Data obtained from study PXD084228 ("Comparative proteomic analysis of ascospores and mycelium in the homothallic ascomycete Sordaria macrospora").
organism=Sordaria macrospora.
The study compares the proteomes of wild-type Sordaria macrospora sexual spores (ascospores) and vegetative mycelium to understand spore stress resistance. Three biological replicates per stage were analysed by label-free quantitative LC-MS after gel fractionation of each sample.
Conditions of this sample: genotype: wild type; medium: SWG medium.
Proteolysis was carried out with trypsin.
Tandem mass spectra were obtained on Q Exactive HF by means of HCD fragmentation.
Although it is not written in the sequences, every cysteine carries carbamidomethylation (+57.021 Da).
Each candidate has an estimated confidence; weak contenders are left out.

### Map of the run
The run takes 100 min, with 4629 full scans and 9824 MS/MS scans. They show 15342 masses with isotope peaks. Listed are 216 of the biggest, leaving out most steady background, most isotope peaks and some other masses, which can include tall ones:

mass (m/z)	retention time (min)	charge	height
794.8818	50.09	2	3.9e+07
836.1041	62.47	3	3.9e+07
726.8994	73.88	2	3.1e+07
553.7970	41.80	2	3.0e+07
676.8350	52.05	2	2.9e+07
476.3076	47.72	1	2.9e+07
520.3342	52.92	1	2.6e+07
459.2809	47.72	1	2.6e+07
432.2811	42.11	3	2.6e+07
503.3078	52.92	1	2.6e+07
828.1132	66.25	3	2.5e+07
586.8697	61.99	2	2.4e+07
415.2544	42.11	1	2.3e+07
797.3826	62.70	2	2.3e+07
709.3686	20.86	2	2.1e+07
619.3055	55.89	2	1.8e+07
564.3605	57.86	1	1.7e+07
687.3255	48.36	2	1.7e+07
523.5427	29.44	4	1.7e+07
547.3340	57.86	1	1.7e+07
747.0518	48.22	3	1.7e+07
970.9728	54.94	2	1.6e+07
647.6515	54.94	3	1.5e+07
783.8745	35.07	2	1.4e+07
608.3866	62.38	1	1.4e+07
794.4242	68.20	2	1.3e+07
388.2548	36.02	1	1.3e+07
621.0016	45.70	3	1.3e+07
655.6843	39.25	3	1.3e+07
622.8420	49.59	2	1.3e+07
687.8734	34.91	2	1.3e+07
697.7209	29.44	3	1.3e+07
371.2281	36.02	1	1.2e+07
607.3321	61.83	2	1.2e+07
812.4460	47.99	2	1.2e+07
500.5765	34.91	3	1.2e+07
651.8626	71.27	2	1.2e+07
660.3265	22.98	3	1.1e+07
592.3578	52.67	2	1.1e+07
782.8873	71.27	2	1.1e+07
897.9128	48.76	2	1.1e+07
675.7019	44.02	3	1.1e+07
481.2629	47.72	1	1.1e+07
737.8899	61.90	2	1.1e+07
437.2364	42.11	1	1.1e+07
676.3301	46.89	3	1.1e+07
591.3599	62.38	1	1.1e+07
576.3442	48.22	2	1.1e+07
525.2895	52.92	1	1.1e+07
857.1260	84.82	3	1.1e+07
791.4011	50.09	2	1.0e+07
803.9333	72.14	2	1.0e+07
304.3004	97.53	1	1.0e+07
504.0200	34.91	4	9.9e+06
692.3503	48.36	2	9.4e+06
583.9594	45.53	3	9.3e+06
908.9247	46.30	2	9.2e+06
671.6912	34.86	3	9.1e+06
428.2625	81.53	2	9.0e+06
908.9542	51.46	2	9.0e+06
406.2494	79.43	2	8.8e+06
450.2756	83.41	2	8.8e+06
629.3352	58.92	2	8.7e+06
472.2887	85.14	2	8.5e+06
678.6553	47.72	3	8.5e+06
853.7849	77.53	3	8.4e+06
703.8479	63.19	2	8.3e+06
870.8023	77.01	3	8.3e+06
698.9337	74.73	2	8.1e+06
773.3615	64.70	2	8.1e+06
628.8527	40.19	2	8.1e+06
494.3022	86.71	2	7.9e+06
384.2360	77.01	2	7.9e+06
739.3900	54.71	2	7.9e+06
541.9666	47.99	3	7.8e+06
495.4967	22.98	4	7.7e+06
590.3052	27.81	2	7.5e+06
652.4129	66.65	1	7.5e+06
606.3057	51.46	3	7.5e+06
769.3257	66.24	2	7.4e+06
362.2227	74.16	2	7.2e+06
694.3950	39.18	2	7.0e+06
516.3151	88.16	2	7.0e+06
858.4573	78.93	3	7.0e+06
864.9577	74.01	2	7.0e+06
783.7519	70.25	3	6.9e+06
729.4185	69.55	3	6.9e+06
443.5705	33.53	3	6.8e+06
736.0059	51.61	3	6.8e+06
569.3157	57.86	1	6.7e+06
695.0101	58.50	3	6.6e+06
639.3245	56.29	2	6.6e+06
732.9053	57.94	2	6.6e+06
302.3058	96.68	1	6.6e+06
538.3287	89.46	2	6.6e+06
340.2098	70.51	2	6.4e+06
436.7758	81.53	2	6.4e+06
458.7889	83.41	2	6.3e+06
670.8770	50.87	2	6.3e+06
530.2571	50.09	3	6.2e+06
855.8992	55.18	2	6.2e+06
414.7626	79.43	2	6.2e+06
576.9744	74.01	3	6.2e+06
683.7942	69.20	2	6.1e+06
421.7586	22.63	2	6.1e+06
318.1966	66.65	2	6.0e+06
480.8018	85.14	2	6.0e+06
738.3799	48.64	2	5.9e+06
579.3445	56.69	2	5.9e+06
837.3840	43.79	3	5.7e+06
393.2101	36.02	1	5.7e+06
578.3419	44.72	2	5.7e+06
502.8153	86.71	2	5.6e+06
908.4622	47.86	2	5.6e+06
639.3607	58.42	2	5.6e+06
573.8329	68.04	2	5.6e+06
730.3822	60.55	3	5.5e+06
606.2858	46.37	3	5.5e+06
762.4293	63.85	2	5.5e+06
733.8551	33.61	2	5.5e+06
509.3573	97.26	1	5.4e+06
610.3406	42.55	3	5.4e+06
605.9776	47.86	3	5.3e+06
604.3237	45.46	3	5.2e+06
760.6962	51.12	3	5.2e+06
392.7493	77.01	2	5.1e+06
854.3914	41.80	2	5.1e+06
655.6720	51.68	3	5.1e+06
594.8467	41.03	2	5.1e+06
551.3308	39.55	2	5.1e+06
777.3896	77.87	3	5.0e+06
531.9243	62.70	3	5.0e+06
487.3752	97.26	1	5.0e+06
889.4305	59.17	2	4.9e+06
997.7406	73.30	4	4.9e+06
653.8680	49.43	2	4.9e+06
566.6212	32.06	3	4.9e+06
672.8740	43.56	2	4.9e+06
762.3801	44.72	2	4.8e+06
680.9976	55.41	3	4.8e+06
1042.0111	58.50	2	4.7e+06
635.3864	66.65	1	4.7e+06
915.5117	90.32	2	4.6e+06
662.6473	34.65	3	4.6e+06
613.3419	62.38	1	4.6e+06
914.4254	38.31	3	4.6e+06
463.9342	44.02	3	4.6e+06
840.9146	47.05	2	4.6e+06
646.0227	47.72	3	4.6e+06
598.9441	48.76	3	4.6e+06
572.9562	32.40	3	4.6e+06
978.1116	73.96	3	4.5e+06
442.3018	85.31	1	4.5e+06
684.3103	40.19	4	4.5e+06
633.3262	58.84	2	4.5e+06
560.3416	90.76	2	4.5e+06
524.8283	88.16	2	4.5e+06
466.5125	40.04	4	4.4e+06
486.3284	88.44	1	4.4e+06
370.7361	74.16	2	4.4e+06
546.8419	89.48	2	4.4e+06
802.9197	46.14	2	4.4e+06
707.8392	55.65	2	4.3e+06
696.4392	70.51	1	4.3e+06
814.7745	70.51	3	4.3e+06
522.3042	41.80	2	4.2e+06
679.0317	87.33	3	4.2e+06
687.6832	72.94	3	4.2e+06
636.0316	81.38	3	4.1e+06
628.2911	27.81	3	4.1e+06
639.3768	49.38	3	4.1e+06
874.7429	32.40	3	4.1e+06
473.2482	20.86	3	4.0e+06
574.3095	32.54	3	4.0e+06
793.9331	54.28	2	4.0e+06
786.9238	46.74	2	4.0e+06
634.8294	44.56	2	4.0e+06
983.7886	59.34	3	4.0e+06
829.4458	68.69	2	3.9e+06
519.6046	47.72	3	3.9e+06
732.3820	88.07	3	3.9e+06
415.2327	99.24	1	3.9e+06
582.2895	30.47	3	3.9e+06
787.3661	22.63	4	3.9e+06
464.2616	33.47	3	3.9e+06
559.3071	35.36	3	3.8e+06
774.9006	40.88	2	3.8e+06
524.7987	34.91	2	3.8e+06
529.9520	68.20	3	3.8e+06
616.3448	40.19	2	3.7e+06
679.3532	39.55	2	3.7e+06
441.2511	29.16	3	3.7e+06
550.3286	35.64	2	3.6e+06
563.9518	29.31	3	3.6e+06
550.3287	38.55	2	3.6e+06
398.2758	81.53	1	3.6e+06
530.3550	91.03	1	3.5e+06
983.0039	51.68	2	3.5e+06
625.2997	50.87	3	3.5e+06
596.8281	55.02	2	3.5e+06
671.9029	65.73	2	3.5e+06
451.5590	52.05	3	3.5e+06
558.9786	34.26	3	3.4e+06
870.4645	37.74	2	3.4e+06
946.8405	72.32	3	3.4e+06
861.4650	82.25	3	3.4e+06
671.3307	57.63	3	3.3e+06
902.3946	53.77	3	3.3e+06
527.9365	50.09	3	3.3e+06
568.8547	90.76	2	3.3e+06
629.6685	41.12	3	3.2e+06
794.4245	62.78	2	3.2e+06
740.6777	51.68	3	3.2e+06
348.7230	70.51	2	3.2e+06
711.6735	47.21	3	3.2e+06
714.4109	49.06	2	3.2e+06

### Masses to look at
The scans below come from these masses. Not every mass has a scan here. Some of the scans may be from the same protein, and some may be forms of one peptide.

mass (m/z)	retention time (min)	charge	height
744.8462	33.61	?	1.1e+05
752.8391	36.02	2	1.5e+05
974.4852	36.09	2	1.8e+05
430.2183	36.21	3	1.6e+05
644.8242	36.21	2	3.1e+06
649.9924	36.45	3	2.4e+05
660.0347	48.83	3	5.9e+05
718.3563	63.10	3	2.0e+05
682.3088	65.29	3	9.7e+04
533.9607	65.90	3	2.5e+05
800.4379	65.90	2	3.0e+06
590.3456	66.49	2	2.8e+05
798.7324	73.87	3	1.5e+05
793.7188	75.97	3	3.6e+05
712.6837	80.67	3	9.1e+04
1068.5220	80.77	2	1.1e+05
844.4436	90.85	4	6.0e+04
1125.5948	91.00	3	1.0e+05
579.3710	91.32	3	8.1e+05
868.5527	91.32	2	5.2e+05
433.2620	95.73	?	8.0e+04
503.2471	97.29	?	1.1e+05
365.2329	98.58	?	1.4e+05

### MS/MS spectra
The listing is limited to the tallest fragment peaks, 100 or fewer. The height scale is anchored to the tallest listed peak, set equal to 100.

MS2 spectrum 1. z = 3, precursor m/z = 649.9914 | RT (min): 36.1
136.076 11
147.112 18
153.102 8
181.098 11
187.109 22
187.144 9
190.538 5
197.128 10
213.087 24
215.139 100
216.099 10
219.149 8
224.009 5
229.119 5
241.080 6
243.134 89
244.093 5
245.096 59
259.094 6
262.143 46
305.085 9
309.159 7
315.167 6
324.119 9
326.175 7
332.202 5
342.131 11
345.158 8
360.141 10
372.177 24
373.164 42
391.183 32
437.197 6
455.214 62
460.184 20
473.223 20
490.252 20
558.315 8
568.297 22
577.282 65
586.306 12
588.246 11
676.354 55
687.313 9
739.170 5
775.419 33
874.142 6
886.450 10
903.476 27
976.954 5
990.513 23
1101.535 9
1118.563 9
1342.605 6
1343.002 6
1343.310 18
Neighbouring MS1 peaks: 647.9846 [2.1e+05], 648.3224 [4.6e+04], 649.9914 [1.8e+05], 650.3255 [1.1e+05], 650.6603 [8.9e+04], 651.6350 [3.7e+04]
Match: LEETIPM(+15.99)QSQVVSVEDK
Posterior probability: 0.99
From: Importin-95 (SMACR_05454, A0A8S8ZI08)
Labelled peaks: 147.112 [y1] | 187.109 [internal VS] | 215.139 [a2] | 216.099 [internal QS] | 229.119 [internal VE] | 241.080 [internal EE-H2O] | 243.134 [b2] | 245.096 [internal PM(+15.99)] | 259.094 [internal EE] | 262.143 [y2] | 315.167 [internal SQV] | 342.131 [internal EET-H2O] | 360.141 [internal EET] | 372.177 [b3] | 391.183 [y3] | 455.214 [b4-H2O] | 460.184 [internal PM(+15.99)QS] | 473.223 [b4] | 490.252 [y4] | 558.315 [a5] | 568.297 [b5-H2O] | 577.282 [y5] | 586.306 [b5] | 588.246 [internal PM(+15.99)QSQ] | 676.354 [y6] | 687.313 [internal PM(+15.99)QSQV] | 775.419 [y7] | 886.450 [y8-NH3] | 903.476 [y8] | 990.513 [y9] | 1101.535 [y10-NH3] | 1118.563 [y10]

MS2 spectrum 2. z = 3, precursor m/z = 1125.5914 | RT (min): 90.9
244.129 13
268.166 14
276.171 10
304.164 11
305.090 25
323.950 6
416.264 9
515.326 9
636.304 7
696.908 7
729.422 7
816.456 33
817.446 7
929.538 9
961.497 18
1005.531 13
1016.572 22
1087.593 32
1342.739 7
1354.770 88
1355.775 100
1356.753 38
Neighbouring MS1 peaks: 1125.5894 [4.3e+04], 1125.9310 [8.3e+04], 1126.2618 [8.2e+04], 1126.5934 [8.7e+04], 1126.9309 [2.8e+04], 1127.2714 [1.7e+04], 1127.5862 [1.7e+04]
Match: TAAYEVLNVFVQNAANDSLPAVASLSDVVLQR
Posterior probability: 0.90
From: Importin-95 (SMACR_05454, A0A8S8ZI08)
Labelled peaks: 244.129 [b3] | 268.166 [internal PAV] | 416.264 [y3] | 515.326 [y4] | 729.422 [y6] | 816.456 [y7] | 929.538 [y8] | 961.497 [b9] | 1016.572 [y9] | 1087.593 [y10] | 1354.770 [y13] | 1355.775 [y13 isotope]

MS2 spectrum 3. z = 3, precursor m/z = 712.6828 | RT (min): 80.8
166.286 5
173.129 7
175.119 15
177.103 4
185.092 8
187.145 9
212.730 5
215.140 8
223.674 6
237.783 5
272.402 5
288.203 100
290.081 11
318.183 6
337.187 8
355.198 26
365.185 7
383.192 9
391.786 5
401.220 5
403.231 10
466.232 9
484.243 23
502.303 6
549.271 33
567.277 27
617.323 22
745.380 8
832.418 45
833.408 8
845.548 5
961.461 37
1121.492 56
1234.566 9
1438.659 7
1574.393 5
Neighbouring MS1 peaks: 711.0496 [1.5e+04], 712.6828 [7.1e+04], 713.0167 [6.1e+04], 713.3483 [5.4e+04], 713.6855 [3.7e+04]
Match: (-17.03)-QASLTTIGFICESQDVDLR
Posterior probability: 0.99
From: Importin-95 (SMACR_05454, A0A8S8ZI08)
Labelled peaks: 175.119 [y1] | 187.145 [internal LT-CO] | 215.140 [internal LT] | 288.203 [y2] | 290.081 [internal CE] | 318.183 [internal IGF] | 355.198 [a4] | 365.185 [b4-H2O] | 383.192 [b4] | 403.231 [y3] | 466.232 [b5-H2O] | 484.243 [b5] | 502.303 [y4] | 567.277 [b6-H2O] | 617.323 [y5] | 745.380 [y6] | 832.418 [y7] | 961.461 [y8] | 1121.492 [y9] | 1234.566 [y10] | 1438.659 [y12]

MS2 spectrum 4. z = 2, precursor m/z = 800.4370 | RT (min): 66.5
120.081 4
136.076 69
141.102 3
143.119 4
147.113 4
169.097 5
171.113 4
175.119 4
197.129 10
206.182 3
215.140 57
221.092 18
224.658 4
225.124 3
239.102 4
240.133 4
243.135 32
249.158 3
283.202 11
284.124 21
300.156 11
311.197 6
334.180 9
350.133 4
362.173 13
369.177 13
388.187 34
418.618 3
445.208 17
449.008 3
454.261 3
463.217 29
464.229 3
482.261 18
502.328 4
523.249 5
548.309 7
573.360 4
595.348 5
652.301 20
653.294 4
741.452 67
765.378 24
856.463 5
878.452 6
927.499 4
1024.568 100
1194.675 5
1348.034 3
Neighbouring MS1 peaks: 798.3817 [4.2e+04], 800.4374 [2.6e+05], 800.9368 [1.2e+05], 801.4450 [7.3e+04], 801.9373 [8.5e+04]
Match: EIYGLPADPAAELIK
Posterior probability: 0.99
From: Eukaryotic translation initiation factor 3 subunit B (PRT1, A0A8S9A3D2)
Labelled peaks: 136.076 [imm Y] | 141.102 [internal PA-CO] | 143.119 [internal GL-CO] | 147.113 [y1] | 169.097 [internal PA] | 171.113 [internal GL] | 215.140 [a2] | 221.092 [internal YG] | 225.124 [b2-H2O] | 240.133 [internal PAA] | 243.135 [b2] | 284.124 [internal PAD] | 369.177 [internal PAAE] | 388.187 [b3-H2O] | 445.208 [b4-H2O] | 463.217 [b4] | 482.261 [internal PAAEL] | 502.328 [y4] | 523.249 [internal PADPAA] | 573.360 [y5] | 595.348 [internal PAAELI] | 741.452 [y7] | 856.463 [y8] | 927.499 [y9] | 1024.568 [y10] | 1194.675 [y12]

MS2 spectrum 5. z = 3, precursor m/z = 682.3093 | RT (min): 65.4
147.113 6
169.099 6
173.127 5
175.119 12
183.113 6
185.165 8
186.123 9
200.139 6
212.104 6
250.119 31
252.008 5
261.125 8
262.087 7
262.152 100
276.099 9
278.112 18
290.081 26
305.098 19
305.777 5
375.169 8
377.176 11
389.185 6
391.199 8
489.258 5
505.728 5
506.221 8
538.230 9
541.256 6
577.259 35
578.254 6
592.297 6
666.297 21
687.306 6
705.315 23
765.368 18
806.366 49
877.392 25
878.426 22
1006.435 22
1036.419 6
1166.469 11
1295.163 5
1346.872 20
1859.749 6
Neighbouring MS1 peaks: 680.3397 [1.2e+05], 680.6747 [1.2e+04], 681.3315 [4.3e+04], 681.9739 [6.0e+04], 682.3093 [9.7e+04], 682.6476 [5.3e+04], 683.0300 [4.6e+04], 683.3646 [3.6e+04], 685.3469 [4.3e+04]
Match: NYIM(+15.99)QVICEATQAEDSR via the M+1 peak
Posterior probability: 0.99
From: Importin-95 (SMACR_05454, A0A8S8ZI08)
Labelled peaks: 175.119 [y1] | 250.119 [a2] | 261.125 [internal IM(+15.99)] | 262.087 [internal CE-CO] | 262.152 [y2] | 276.099 [internal M(+15.99)Q] | 278.112 [b2] | 290.081 [internal CE] | 375.169 [internal M(+15.99)QV] | 377.176 [y3] | 389.185 [internal IM(+15.99)Q] | 391.199 [b3] | 506.221 [y4] | 538.230 [b4] | 577.259 [y5] | 666.297 [b5] | 687.306 [y6-H2O] | 705.315 [y6] | 765.368 [b6] | 806.366 [y7] | 877.392 [y8] | 1006.435 [y9] | 1166.469 [y10]

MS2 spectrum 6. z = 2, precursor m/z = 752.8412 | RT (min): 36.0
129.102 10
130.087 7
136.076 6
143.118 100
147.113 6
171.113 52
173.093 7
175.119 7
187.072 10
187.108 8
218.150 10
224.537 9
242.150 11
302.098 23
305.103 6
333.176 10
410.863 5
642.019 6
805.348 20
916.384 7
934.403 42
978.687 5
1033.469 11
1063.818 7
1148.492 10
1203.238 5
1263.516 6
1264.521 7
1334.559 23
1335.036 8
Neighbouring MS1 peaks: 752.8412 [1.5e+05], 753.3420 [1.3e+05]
Match: GIADDVEDDELDAK
Posterior probability: 0.99
From: SART-1 protein (SMACR_06216, A0A8S8ZSS8)
Labelled peaks: 129.102 [y1-H2O] | 130.087 [y1-NH3] | 143.118 [a2] | 147.113 [y1] | 171.113 [b2] | 187.072 [internal AD] | 218.150 [y2] | 242.150 [b3] | 302.098 [internal ADD] | 333.176 [y3] | 805.348 [y7] | 916.384 [y8-H2O] | 934.403 [y8] | 1033.469 [y9] | 1148.492 [y10] | 1263.516 [y11] | 1264.521 [y11 isotope] | 1334.559 [y12]

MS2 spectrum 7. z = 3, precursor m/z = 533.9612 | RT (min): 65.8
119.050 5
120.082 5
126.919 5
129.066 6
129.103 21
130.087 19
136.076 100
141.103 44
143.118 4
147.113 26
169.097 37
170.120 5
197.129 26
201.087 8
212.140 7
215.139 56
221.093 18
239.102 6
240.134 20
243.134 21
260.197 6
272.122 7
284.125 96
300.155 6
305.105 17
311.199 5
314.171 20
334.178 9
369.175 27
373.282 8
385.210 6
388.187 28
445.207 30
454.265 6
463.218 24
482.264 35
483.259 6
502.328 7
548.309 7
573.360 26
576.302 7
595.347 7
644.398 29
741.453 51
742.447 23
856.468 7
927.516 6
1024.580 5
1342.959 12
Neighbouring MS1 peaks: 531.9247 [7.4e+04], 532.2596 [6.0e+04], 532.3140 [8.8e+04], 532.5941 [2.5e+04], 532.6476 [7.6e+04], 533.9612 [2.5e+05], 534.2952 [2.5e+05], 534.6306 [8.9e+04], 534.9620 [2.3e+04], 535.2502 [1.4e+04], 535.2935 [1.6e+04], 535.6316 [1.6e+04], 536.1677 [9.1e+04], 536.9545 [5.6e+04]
Same neutral mass as scan 4, in a different charge state. Shared peaks include scan 4's b2, b4, y1, y4, y5, y7, y9 and y10.
Match: EIYGLPADPAAELIK
Posterior probability: 0.99
From: Eukaryotic translation initiation factor 3 subunit B (PRT1, A0A8S9A3D2)
Labelled peaks: 129.103 [y1-H2O] | 130.087 [y1-NH3] | 136.076 [imm Y] | 141.103 [internal PA-CO] | 147.113 [y1] | 169.097 [internal PA] | 201.087 [internal AE] | 215.139 [a2] | 221.093 [internal YG] | 240.134 [internal PAA] | 243.134 [b2] | 260.197 [y2] | 272.122 [internal AAE] | 284.125 [internal PAD] | 314.171 [internal AEL] | 334.178 [internal IYG] | 369.175 [internal PAAE] | 373.282 [y3] | 385.210 [internal AAEL] | 388.187 [b3-H2O] | 445.207 [b4-H2O] | 463.218 [b4] | 482.264 [internal PAAEL] | 502.328 [y4] | 548.309 [a5] | 573.360 [y5] | 576.302 [b5] | 595.347 [internal PAAELI] | 644.398 [y6] | 741.453 [y7] | 927.516 [y9] | 1024.580 [y10]

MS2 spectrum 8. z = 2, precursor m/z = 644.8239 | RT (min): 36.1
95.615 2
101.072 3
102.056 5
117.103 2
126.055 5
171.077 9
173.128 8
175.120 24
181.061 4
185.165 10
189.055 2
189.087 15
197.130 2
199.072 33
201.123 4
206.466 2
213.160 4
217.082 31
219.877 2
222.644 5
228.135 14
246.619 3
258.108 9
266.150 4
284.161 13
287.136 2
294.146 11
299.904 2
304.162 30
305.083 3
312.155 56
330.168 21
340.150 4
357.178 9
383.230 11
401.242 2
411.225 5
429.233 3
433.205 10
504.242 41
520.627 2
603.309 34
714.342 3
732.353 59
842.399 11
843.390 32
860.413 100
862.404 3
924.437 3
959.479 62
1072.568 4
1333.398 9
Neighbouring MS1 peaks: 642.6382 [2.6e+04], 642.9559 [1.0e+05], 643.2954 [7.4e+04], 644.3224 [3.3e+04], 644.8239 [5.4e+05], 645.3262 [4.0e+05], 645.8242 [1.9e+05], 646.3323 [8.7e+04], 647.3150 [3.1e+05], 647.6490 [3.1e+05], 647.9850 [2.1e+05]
Match: ESIVQEVAEER
Posterior probability: 0.99
From: Eukaryotic translation initiation factor 3 subunit B (PRT1, A0A8S9A3D2)
Labelled peaks: 101.072 [imm Q] | 102.056 [a1] | 173.128 [internal SI-CO] | 175.120 [y1] | 185.165 [internal IV-CO] | 189.087 [a2] | 199.072 [b2-H2O] | 201.123 [internal SI] | 213.160 [internal IV] | 217.082 [b2] | 228.135 [internal VQ] | 258.108 [internal QE] | 287.136 [y2-NH3] | 304.162 [y2] | 312.155 [b3-H2O] | 330.168 [b3] | 357.178 [internal VQE] | 401.242 [a4] | 411.225 [b4-H2O] | 429.233 [b4] | 433.205 [y3] | 504.242 [y4] | 603.309 [y5] | 714.342 [y6-H2O] | 732.353 [y6] | 842.399 [y7-H2O] | 843.390 [y7-NH3] | 860.413 [y7] | 959.479 [y8] | 1072.568 [y9]

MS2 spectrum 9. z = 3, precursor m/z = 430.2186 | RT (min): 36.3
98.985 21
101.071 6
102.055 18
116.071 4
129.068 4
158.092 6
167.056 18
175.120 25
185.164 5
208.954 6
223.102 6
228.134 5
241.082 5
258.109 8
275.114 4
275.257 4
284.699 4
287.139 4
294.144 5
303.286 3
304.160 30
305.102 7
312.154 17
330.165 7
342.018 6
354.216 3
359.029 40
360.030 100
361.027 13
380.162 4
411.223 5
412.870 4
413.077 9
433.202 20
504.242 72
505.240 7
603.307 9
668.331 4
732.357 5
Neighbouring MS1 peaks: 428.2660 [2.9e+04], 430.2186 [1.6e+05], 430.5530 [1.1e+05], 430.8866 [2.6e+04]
Same neutral mass as scan 8, in a different charge state and at about the same time. The peaks in common include scan 8's b3, y1, y2, y3, y4, y5 and y6.
Match: ESIVQEVAEER
Posterior probability: 0.99
From: Eukaryotic translation initiation factor 3 subunit B (PRT1, A0A8S9A3D2)
Labelled peaks: 101.071 [imm Q] | 102.055 [a1] | 158.092 [y1-NH3] | 175.120 [y1] | 228.134 [internal VQ] | 258.109 [internal QE] | 304.160 [y2] | 312.154 [b3-H2O] | 330.165 [b3] | 411.223 [b4-H2O] | 433.202 [y3] | 504.242 [y4] | 603.307 [y5] | 668.331 [b6-H2O] | 732.357 [y6]

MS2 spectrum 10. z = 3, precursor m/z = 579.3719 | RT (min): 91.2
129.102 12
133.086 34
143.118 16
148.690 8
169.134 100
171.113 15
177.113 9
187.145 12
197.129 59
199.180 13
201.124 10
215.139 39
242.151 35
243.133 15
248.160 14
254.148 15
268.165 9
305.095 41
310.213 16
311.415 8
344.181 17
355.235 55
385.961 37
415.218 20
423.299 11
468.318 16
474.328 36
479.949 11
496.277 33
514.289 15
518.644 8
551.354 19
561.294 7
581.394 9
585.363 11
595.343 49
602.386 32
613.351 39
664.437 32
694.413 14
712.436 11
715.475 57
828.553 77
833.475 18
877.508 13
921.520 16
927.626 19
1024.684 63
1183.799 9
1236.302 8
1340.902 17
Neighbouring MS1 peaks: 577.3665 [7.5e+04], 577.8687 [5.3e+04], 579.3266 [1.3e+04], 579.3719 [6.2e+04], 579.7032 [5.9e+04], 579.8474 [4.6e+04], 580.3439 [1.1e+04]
Match: VATLEVVPVLLQLLTK
Posterior probability: 0.99
From: Importin-95 (SMACR_05454, A0A8S8ZI08)
Labelled peaks: 129.102 [y1-H2O] | 143.118 [a2] | 169.134 [internal VP-CO] | 171.113 [b2] | 187.145 [internal TL-CO] | 197.129 [internal VP] | 215.139 [internal TL] | 242.151 [internal LQ] | 243.133 [internal LE] | 248.160 [y2] | 254.148 [b3-H2O] | 310.213 [internal PVL] | 344.181 [internal TLE] | 355.235 [internal LLQ] | 415.218 [internal ATLE] | 423.299 [internal PVLL] | 468.318 [internal LLQL] | 474.328 [y4] | 496.277 [b5-H2O] | 514.289 [b5] | 551.354 [internal PVLLQ] | 585.363 [y5-NH3] | 595.343 [b6-H2O] | 602.386 [y5] | 613.351 [b6] | 664.437 [internal PVLLQL] | 694.413 [b7-H2O] | 712.436 [b7] | 715.475 [y6] | 828.553 [y7] | 927.626 [y8] | 1024.684 [y9]

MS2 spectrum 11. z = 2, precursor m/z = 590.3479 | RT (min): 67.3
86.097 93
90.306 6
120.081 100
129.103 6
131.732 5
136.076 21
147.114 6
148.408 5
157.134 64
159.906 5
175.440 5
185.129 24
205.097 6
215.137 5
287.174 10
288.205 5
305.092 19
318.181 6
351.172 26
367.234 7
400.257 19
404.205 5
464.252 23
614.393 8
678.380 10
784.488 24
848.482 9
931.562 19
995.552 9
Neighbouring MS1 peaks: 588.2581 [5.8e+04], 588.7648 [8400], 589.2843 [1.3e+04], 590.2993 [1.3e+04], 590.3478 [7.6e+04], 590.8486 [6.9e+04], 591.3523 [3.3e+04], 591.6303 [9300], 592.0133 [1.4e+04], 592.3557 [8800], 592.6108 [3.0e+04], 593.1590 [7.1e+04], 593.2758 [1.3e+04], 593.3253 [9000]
Match: ALFGLTILGM(+15.99)K
Posterior probability: 0.99
From: Importin-95 (SMACR_05454, A0A8S8ZI08)
Labelled peaks: 86.097 [imm L/I] | 120.081 [imm F] | 129.103 [y1-H2O] | 147.114 [y1] | 157.134 [a2] | 185.129 [b2] | 205.097 [internal FG] | 215.137 [internal LT] | 318.181 [internal LFG] | 351.172 [y3] | 400.257 [y4-CH4SO] | 464.252 [y4] | 678.380 [y6] | 784.488 [y8-CH4SO] | 848.482 [y8] | 931.562 [y9-CH4SO] | 995.552 [y9]

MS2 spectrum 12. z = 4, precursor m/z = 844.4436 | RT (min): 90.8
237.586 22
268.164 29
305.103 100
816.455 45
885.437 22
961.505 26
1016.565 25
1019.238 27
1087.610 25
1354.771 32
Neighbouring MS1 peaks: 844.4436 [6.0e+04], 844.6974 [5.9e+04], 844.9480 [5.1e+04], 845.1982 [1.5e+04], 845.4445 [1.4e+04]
Same neutral mass as scan 2, at another charge and at about the same time. Recurring here: that scan's b9, y7, y9, y10 and y13.
Match: TAAYEVLNVFVQNAANDSLPAVASLSDVVLQR
Posterior probability: 0.60
From: Importin-95 (SMACR_05454, A0A8S8ZI08), if the peptide is right
Labelled peaks: 268.164 [internal PAV] | 816.455 [y7] | 961.505 [b9] | 1016.565 [y9] | 1087.610 [y10] | 1354.771 [y13]

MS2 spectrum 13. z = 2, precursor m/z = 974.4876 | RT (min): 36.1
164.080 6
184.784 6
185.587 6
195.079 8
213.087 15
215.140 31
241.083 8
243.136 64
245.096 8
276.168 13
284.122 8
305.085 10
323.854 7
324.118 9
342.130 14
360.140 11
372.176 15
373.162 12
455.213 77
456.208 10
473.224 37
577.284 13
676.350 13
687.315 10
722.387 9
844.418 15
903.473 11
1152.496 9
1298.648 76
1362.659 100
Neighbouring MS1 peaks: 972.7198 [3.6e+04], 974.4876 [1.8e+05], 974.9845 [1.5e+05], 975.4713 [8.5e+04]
Same neutral mass as scan 1, in a different charge state and at about the same time. The peaks in common include that scan's b2, b3, b4, y5, y6 and y8.
Match: LEETIPM(+15.99)QSQVVSVEDK
Posterior probability: 0.90
From: Importin-95 (SMACR_05454, A0A8S8ZI08)
Labelled peaks: 215.140 [a2] | 243.136 [b2] | 245.096 [internal PM(+15.99)] | 342.130 [internal EET-H2O] | 360.140 [internal EET] | 372.176 [b3] | 455.213 [b4-H2O] | 473.224 [b4] | 577.284 [y5] | 676.350 [y6] | 687.315 [internal PM(+15.99)QSQV] | 844.418 [y15-H2O 2+] | 903.473 [y8] | 1362.659 [y12]

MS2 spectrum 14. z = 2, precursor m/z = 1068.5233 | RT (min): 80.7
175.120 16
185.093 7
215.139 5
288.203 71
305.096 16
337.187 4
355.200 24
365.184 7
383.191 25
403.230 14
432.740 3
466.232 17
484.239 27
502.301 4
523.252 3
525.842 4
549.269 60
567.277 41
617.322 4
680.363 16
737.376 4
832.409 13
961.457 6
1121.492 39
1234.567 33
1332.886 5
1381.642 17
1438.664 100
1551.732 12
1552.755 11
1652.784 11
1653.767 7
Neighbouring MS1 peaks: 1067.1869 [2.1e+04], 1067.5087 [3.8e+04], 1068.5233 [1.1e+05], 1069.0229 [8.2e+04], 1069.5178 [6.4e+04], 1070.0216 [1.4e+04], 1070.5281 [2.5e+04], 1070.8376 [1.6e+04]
The same neutral mass as scan 3, in a different charge state and at about the same time. Shared peaks include scan 3's y3, y4, y5, y7, y8, y9, y10 and y12.
Match: (-17.03)-QASLTTIGFICESQDVDLR
Posterior probability: 0.99
From: Importin-95 (SMACR_05454, A0A8S8ZI08)
Labelled peaks: 175.120 [y1] | 215.139 [internal LT] | 288.203 [y2] | 355.200 [a4] | 365.184 [b4-H2O] | 383.191 [b4] | 403.230 [y3] | 466.232 [b5-H2O] | 484.239 [b5] | 502.301 [y4] | 567.277 [b6-H2O] | 617.322 [y5] | 680.363 [b7-H2O] | 737.376 [b8-H2O] | 832.409 [y7] | 961.457 [y8] | 1121.492 [y9] | 1234.567 [y10] | 1381.642 [y11] | 1438.664 [y12] | 1551.732 [y13] | 1652.784 [y14]

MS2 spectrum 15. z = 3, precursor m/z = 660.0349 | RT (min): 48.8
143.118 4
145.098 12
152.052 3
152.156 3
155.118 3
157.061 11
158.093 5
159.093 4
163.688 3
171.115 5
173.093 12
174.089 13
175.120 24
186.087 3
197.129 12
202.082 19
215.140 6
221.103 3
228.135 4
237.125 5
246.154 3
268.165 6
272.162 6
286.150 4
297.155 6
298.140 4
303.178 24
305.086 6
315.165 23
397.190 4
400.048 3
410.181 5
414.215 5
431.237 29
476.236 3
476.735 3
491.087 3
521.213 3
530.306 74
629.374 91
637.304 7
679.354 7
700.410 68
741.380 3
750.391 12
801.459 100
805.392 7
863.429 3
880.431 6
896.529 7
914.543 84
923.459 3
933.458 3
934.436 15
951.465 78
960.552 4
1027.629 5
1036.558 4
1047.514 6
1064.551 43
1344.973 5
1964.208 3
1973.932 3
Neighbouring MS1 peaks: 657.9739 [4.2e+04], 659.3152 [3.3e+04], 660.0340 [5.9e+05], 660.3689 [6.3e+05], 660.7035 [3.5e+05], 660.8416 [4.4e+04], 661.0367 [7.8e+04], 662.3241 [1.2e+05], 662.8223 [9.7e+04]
Match: NSLVQHSNAILTAVVQGAR
Posterior probability: 0.99
From: Importin-95 (SMACR_05454, A0A8S8ZI08)
Labelled peaks: 143.118 [internal AV-CO] | 145.098 [internal TA-CO] | 158.093 [y1-NH3] | 171.115 [internal AV] | 173.093 [internal TA] | 174.089 [a2] | 175.120 [y1] | 186.087 [internal NA] | 197.129 [internal LT-H2O] | 202.082 [b2] | 215.140 [internal LT] | 228.135 [internal VQ] | 246.154 [y2] | 272.162 [internal TAV] | 286.150 [y3-NH3] | 297.155 [b3-H2O] | 298.140 [b3-NH3] | 303.178 [y3] | 315.165 [b3] | 410.181 [internal HSNA] | 431.237 [y4] | 476.236 [b9 2+] | 476.735 [b9 2+ isotope] | 530.306 [y5] | 629.374 [y6] | 679.354 [b6] | 700.410 [y7] | 801.459 [y8] | 880.431 [b8] | 896.529 [y9-H2O] | 914.543 [y9] | 933.458 [b9-H2O] | 934.436 [b9-NH3] | 951.465 [b9] | 1027.629 [y10] | 1036.558 [a10] | 1047.514 [b10-NH3] | 1064.551 [b10]

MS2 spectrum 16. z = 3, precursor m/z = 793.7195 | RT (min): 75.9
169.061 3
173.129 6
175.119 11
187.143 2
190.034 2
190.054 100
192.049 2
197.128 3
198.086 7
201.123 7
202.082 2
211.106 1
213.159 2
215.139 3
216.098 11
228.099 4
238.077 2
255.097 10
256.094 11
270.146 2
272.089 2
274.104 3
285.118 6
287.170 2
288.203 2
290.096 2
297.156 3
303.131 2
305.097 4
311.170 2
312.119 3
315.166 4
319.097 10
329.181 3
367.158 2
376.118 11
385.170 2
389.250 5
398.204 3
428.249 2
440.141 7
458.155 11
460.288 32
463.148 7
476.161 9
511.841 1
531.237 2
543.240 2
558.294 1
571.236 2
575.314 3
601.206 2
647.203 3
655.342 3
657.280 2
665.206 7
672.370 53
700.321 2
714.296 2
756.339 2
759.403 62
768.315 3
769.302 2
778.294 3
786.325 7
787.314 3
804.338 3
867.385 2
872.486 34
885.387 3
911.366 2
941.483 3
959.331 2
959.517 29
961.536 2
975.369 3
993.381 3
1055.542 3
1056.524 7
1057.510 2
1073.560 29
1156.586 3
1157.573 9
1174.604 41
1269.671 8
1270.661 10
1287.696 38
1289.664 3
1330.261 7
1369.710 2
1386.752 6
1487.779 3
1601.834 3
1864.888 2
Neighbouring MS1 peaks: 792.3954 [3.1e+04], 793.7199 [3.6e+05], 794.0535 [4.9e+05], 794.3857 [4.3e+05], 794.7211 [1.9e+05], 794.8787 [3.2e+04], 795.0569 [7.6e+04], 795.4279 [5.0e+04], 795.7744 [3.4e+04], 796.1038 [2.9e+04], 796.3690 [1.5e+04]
Match: (+42.01)-M(+15.99)EGSSDINTVLTNSLSPDATLR
Posterior probability: 0.99
From: Importin-95 (SMACR_05454, A0A8S8ZI08)
Labelled peaks: 173.129 [internal TV-CO] | 175.119 [y1] | 187.143 [internal LT-CO] | 190.054 [b1] | 197.128 [internal LT-H2O] | 198.086 [internal NT-H2O] | 201.123 [internal TV] | 202.082 [internal NS] | 213.159 [internal VL] | 215.139 [internal LT] | 216.098 [internal NT] | 255.097 [b2-CH4SO] | 256.094 [internal EGS-H2O] | 274.104 [internal EGS] | 285.118 [internal TNS-H2O] | 288.203 [y2] | 297.156 [internal NTV-H2O] | 303.131 [internal TNS] | 311.170 [internal INT-H2O] | 312.119 [b3-CH4SO] | 315.166 [internal NTV] | 319.097 [b2] | 329.181 [internal INT] | 376.118 [b3] | 385.170 [internal PDAT] | 389.250 [y3] | 428.249 [internal INTV] | 460.288 [y4] | 463.148 [b4] | 558.294 [y5-NH3] | 575.314 [y5] | 601.206 [b6-CH4SO] | 647.203 [b6-H2O] | 655.342 [y6-NH3] | 665.206 [b6] | 672.370 [y6] | 714.296 [b7-CH4SO] | 759.403 [y7] | 778.294 [b7] | 872.486 [y8] | 959.517 [y9] | 975.369 [b9-H2O] | 993.381 [b9] | 1055.542 [y10-H2O] | 1056.524 [y10-NH3] | 1073.560 [y10] | 1156.586 [y11-H2O] | 1157.573 [y11-NH3] | 1174.604 [y11] | 1269.671 [y12-H2O] | 1270.661 [y12-NH3] | 1287.696 [y12] | 1369.710 [y13-NH3] | 1386.752 [y13] | 1601.834 [y15]

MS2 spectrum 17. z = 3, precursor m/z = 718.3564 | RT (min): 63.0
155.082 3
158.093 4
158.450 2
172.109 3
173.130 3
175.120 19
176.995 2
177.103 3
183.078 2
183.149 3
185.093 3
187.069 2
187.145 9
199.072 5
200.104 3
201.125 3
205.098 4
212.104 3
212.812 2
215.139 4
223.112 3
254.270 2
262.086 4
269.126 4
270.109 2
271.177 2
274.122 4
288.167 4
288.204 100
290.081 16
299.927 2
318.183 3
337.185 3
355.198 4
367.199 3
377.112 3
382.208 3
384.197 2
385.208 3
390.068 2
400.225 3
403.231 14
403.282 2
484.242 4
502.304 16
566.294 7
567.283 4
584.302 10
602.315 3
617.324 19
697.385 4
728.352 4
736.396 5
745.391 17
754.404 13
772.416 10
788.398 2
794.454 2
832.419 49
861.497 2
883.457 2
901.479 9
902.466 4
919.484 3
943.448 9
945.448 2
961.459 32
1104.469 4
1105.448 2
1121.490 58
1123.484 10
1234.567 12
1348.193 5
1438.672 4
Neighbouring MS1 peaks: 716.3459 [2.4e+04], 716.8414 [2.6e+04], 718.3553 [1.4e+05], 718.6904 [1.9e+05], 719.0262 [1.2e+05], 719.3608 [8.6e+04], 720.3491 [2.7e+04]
Compared with scan 14, this peptide measures about 17.02 Da heavier. The peaks in common include scan 14's y3, y4, y5, y7, y8, y9, y10 and y12.
Match: QASLTTIGFICESQDVDLR
Posterior probability: 0.99
From: Importin-95 (SMACR_05454, A0A8S8ZI08)
Labelled peaks: 158.093 [y1-NH3] | 172.109 [a2] | 173.130 [internal SL-CO] | 175.120 [y1] | 177.103 [internal GF-CO] | 183.078 [b2-NH3] | 187.145 [internal LT-CO] | 200.104 [b2] | 201.125 [internal SL] | 205.098 [internal GF] | 215.139 [internal LT] | 262.086 [internal CE-CO] | 269.126 [b3-H2O] | 270.109 [b3-NH3] | 271.177 [y2-NH3] | 274.122 [internal IC] | 288.204 [y2] | 290.081 [internal CE] | 318.183 [internal IGF] | 377.112 [internal CES] | 382.208 [b4-H2O] | 400.225 [b4] | 403.231 [y3] | 484.242 [b5-NH3] | 502.304 [y4] | 584.302 [b6-H2O] | 602.315 [b6] | 617.324 [y5] | 697.385 [b7-H2O] | 728.352 [y6-NH3] | 745.391 [y6] | 754.404 [b8-H2O] | 772.416 [b8] | 832.419 [y7] | 901.479 [b9-H2O] | 902.466 [b9-NH3] | 919.484 [b9] | 943.448 [y8-H2O] | 961.459 [y8] | 1104.469 [y9-NH3] | 1121.490 [y9] | 1234.567 [y10] | 1438.672 [y12]

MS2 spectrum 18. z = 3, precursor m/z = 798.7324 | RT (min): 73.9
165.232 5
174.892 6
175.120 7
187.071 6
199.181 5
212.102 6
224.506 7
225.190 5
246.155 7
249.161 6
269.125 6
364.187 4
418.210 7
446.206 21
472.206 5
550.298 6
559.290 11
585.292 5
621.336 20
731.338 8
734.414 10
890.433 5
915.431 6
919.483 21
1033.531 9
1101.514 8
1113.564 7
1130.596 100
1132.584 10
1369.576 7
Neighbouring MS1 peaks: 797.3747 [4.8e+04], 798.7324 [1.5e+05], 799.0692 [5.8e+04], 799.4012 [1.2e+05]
Match: AAM(+15.99)GVIGDLADAYPNGQLAEVFR
Posterior probability: 0.99
From: Importin-95 (SMACR_05454, A0A8S8ZI08)
Labelled peaks: 175.120 [y1] | 187.071 [internal AD] | 212.102 [internal PN] | 269.125 [internal PNG] | 418.210 [a5] | 446.206 [b5] | 550.298 [y4] | 559.290 [b6] | 621.336 [y5] | 731.338 [b8] | 734.414 [y6] | 1033.531 [y9] | 1101.514 [b12] | 1113.564 [y10-NH3] | 1130.596 [y10]

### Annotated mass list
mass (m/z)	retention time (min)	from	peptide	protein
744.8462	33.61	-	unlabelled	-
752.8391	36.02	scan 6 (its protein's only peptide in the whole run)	GIADDVEDDELDAK	SART-1 protein (A0A8S8ZSS8) (rests on one peptide)
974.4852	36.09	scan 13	LEETIPM(+15.99)QSQVVSVEDK	Importin-95 (A0A8S8ZI08)
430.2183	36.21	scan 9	ESIVQEVAEER	PRT1
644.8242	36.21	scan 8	ESIVQEVAEER	PRT1
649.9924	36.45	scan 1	LEETIPM(+15.99)QSQVVSVEDK	Importin-95 (A0A8S8ZI08)
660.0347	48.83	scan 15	NSLVQHSNAILTAVVQGAR	Importin-95 (A0A8S8ZI08)
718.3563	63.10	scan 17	QASLTTIGFICESQDVDLR	Importin-95 (A0A8S8ZI08)
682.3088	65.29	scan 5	NYIM(+15.99)QVICEATQAEDSR via the M+1 peak	Importin-95 (A0A8S8ZI08)
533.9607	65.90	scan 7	EIYGLPADPAAELIK	PRT1
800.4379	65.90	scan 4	EIYGLPADPAAELIK	PRT1
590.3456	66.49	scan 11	ALFGLTILGM(+15.99)K	Importin-95 (A0A8S8ZI08)
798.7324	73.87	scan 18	AAM(+15.99)GVIGDLADAYPNGQLAEVFR	Importin-95 (A0A8S8ZI08)
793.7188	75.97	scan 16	(+42.01)-M(+15.99)EGSSDINTVLTNSLSPDATLR	Importin-95 (A0A8S8ZI08)
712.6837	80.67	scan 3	(-17.03)-QASLTTIGFICESQDVDLR	Importin-95 (A0A8S8ZI08)
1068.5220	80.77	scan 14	(-17.03)-QASLTTIGFICESQDVDLR	Importin-95 (A0A8S8ZI08)
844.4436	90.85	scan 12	TAAYEVLNVFVQNAANDSLPAVASLSDVVLQR (uncertain)	Importin-95 (A0A8S8ZI08), if the peptide is right
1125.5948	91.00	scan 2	TAAYEVLNVFVQNAANDSLPAVASLSDVVLQR	Importin-95 (A0A8S8ZI08)
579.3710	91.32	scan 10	VATLEVVPVLLQLLTK	Importin-95 (A0A8S8ZI08)
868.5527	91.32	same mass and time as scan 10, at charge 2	VATLEVVPVLLQLLTK	Importin-95 (A0A8S8ZI08)
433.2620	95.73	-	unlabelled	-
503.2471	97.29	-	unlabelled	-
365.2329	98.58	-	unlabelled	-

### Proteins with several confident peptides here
- Scans 1, 2, 3, 5, 10, 11, 13, 14, 15, 16, 17 and 18: 9 peptides of Importin-95 (SMACR_05454, A0A8S8ZI08). These scans cover residues 1-22, 152-189, 223-239, 266-276, 322-337, 523-571 and 809-831 of its 876 residues. Scan 12 may belong here too.
- Scans 4, 7, 8 and 9: 2 peptides of Eukaryotic translation initiation factor 3 subunit B (PRT1, A0A8S9A3D2). These scans cover residues 669-694 of its 725 residues.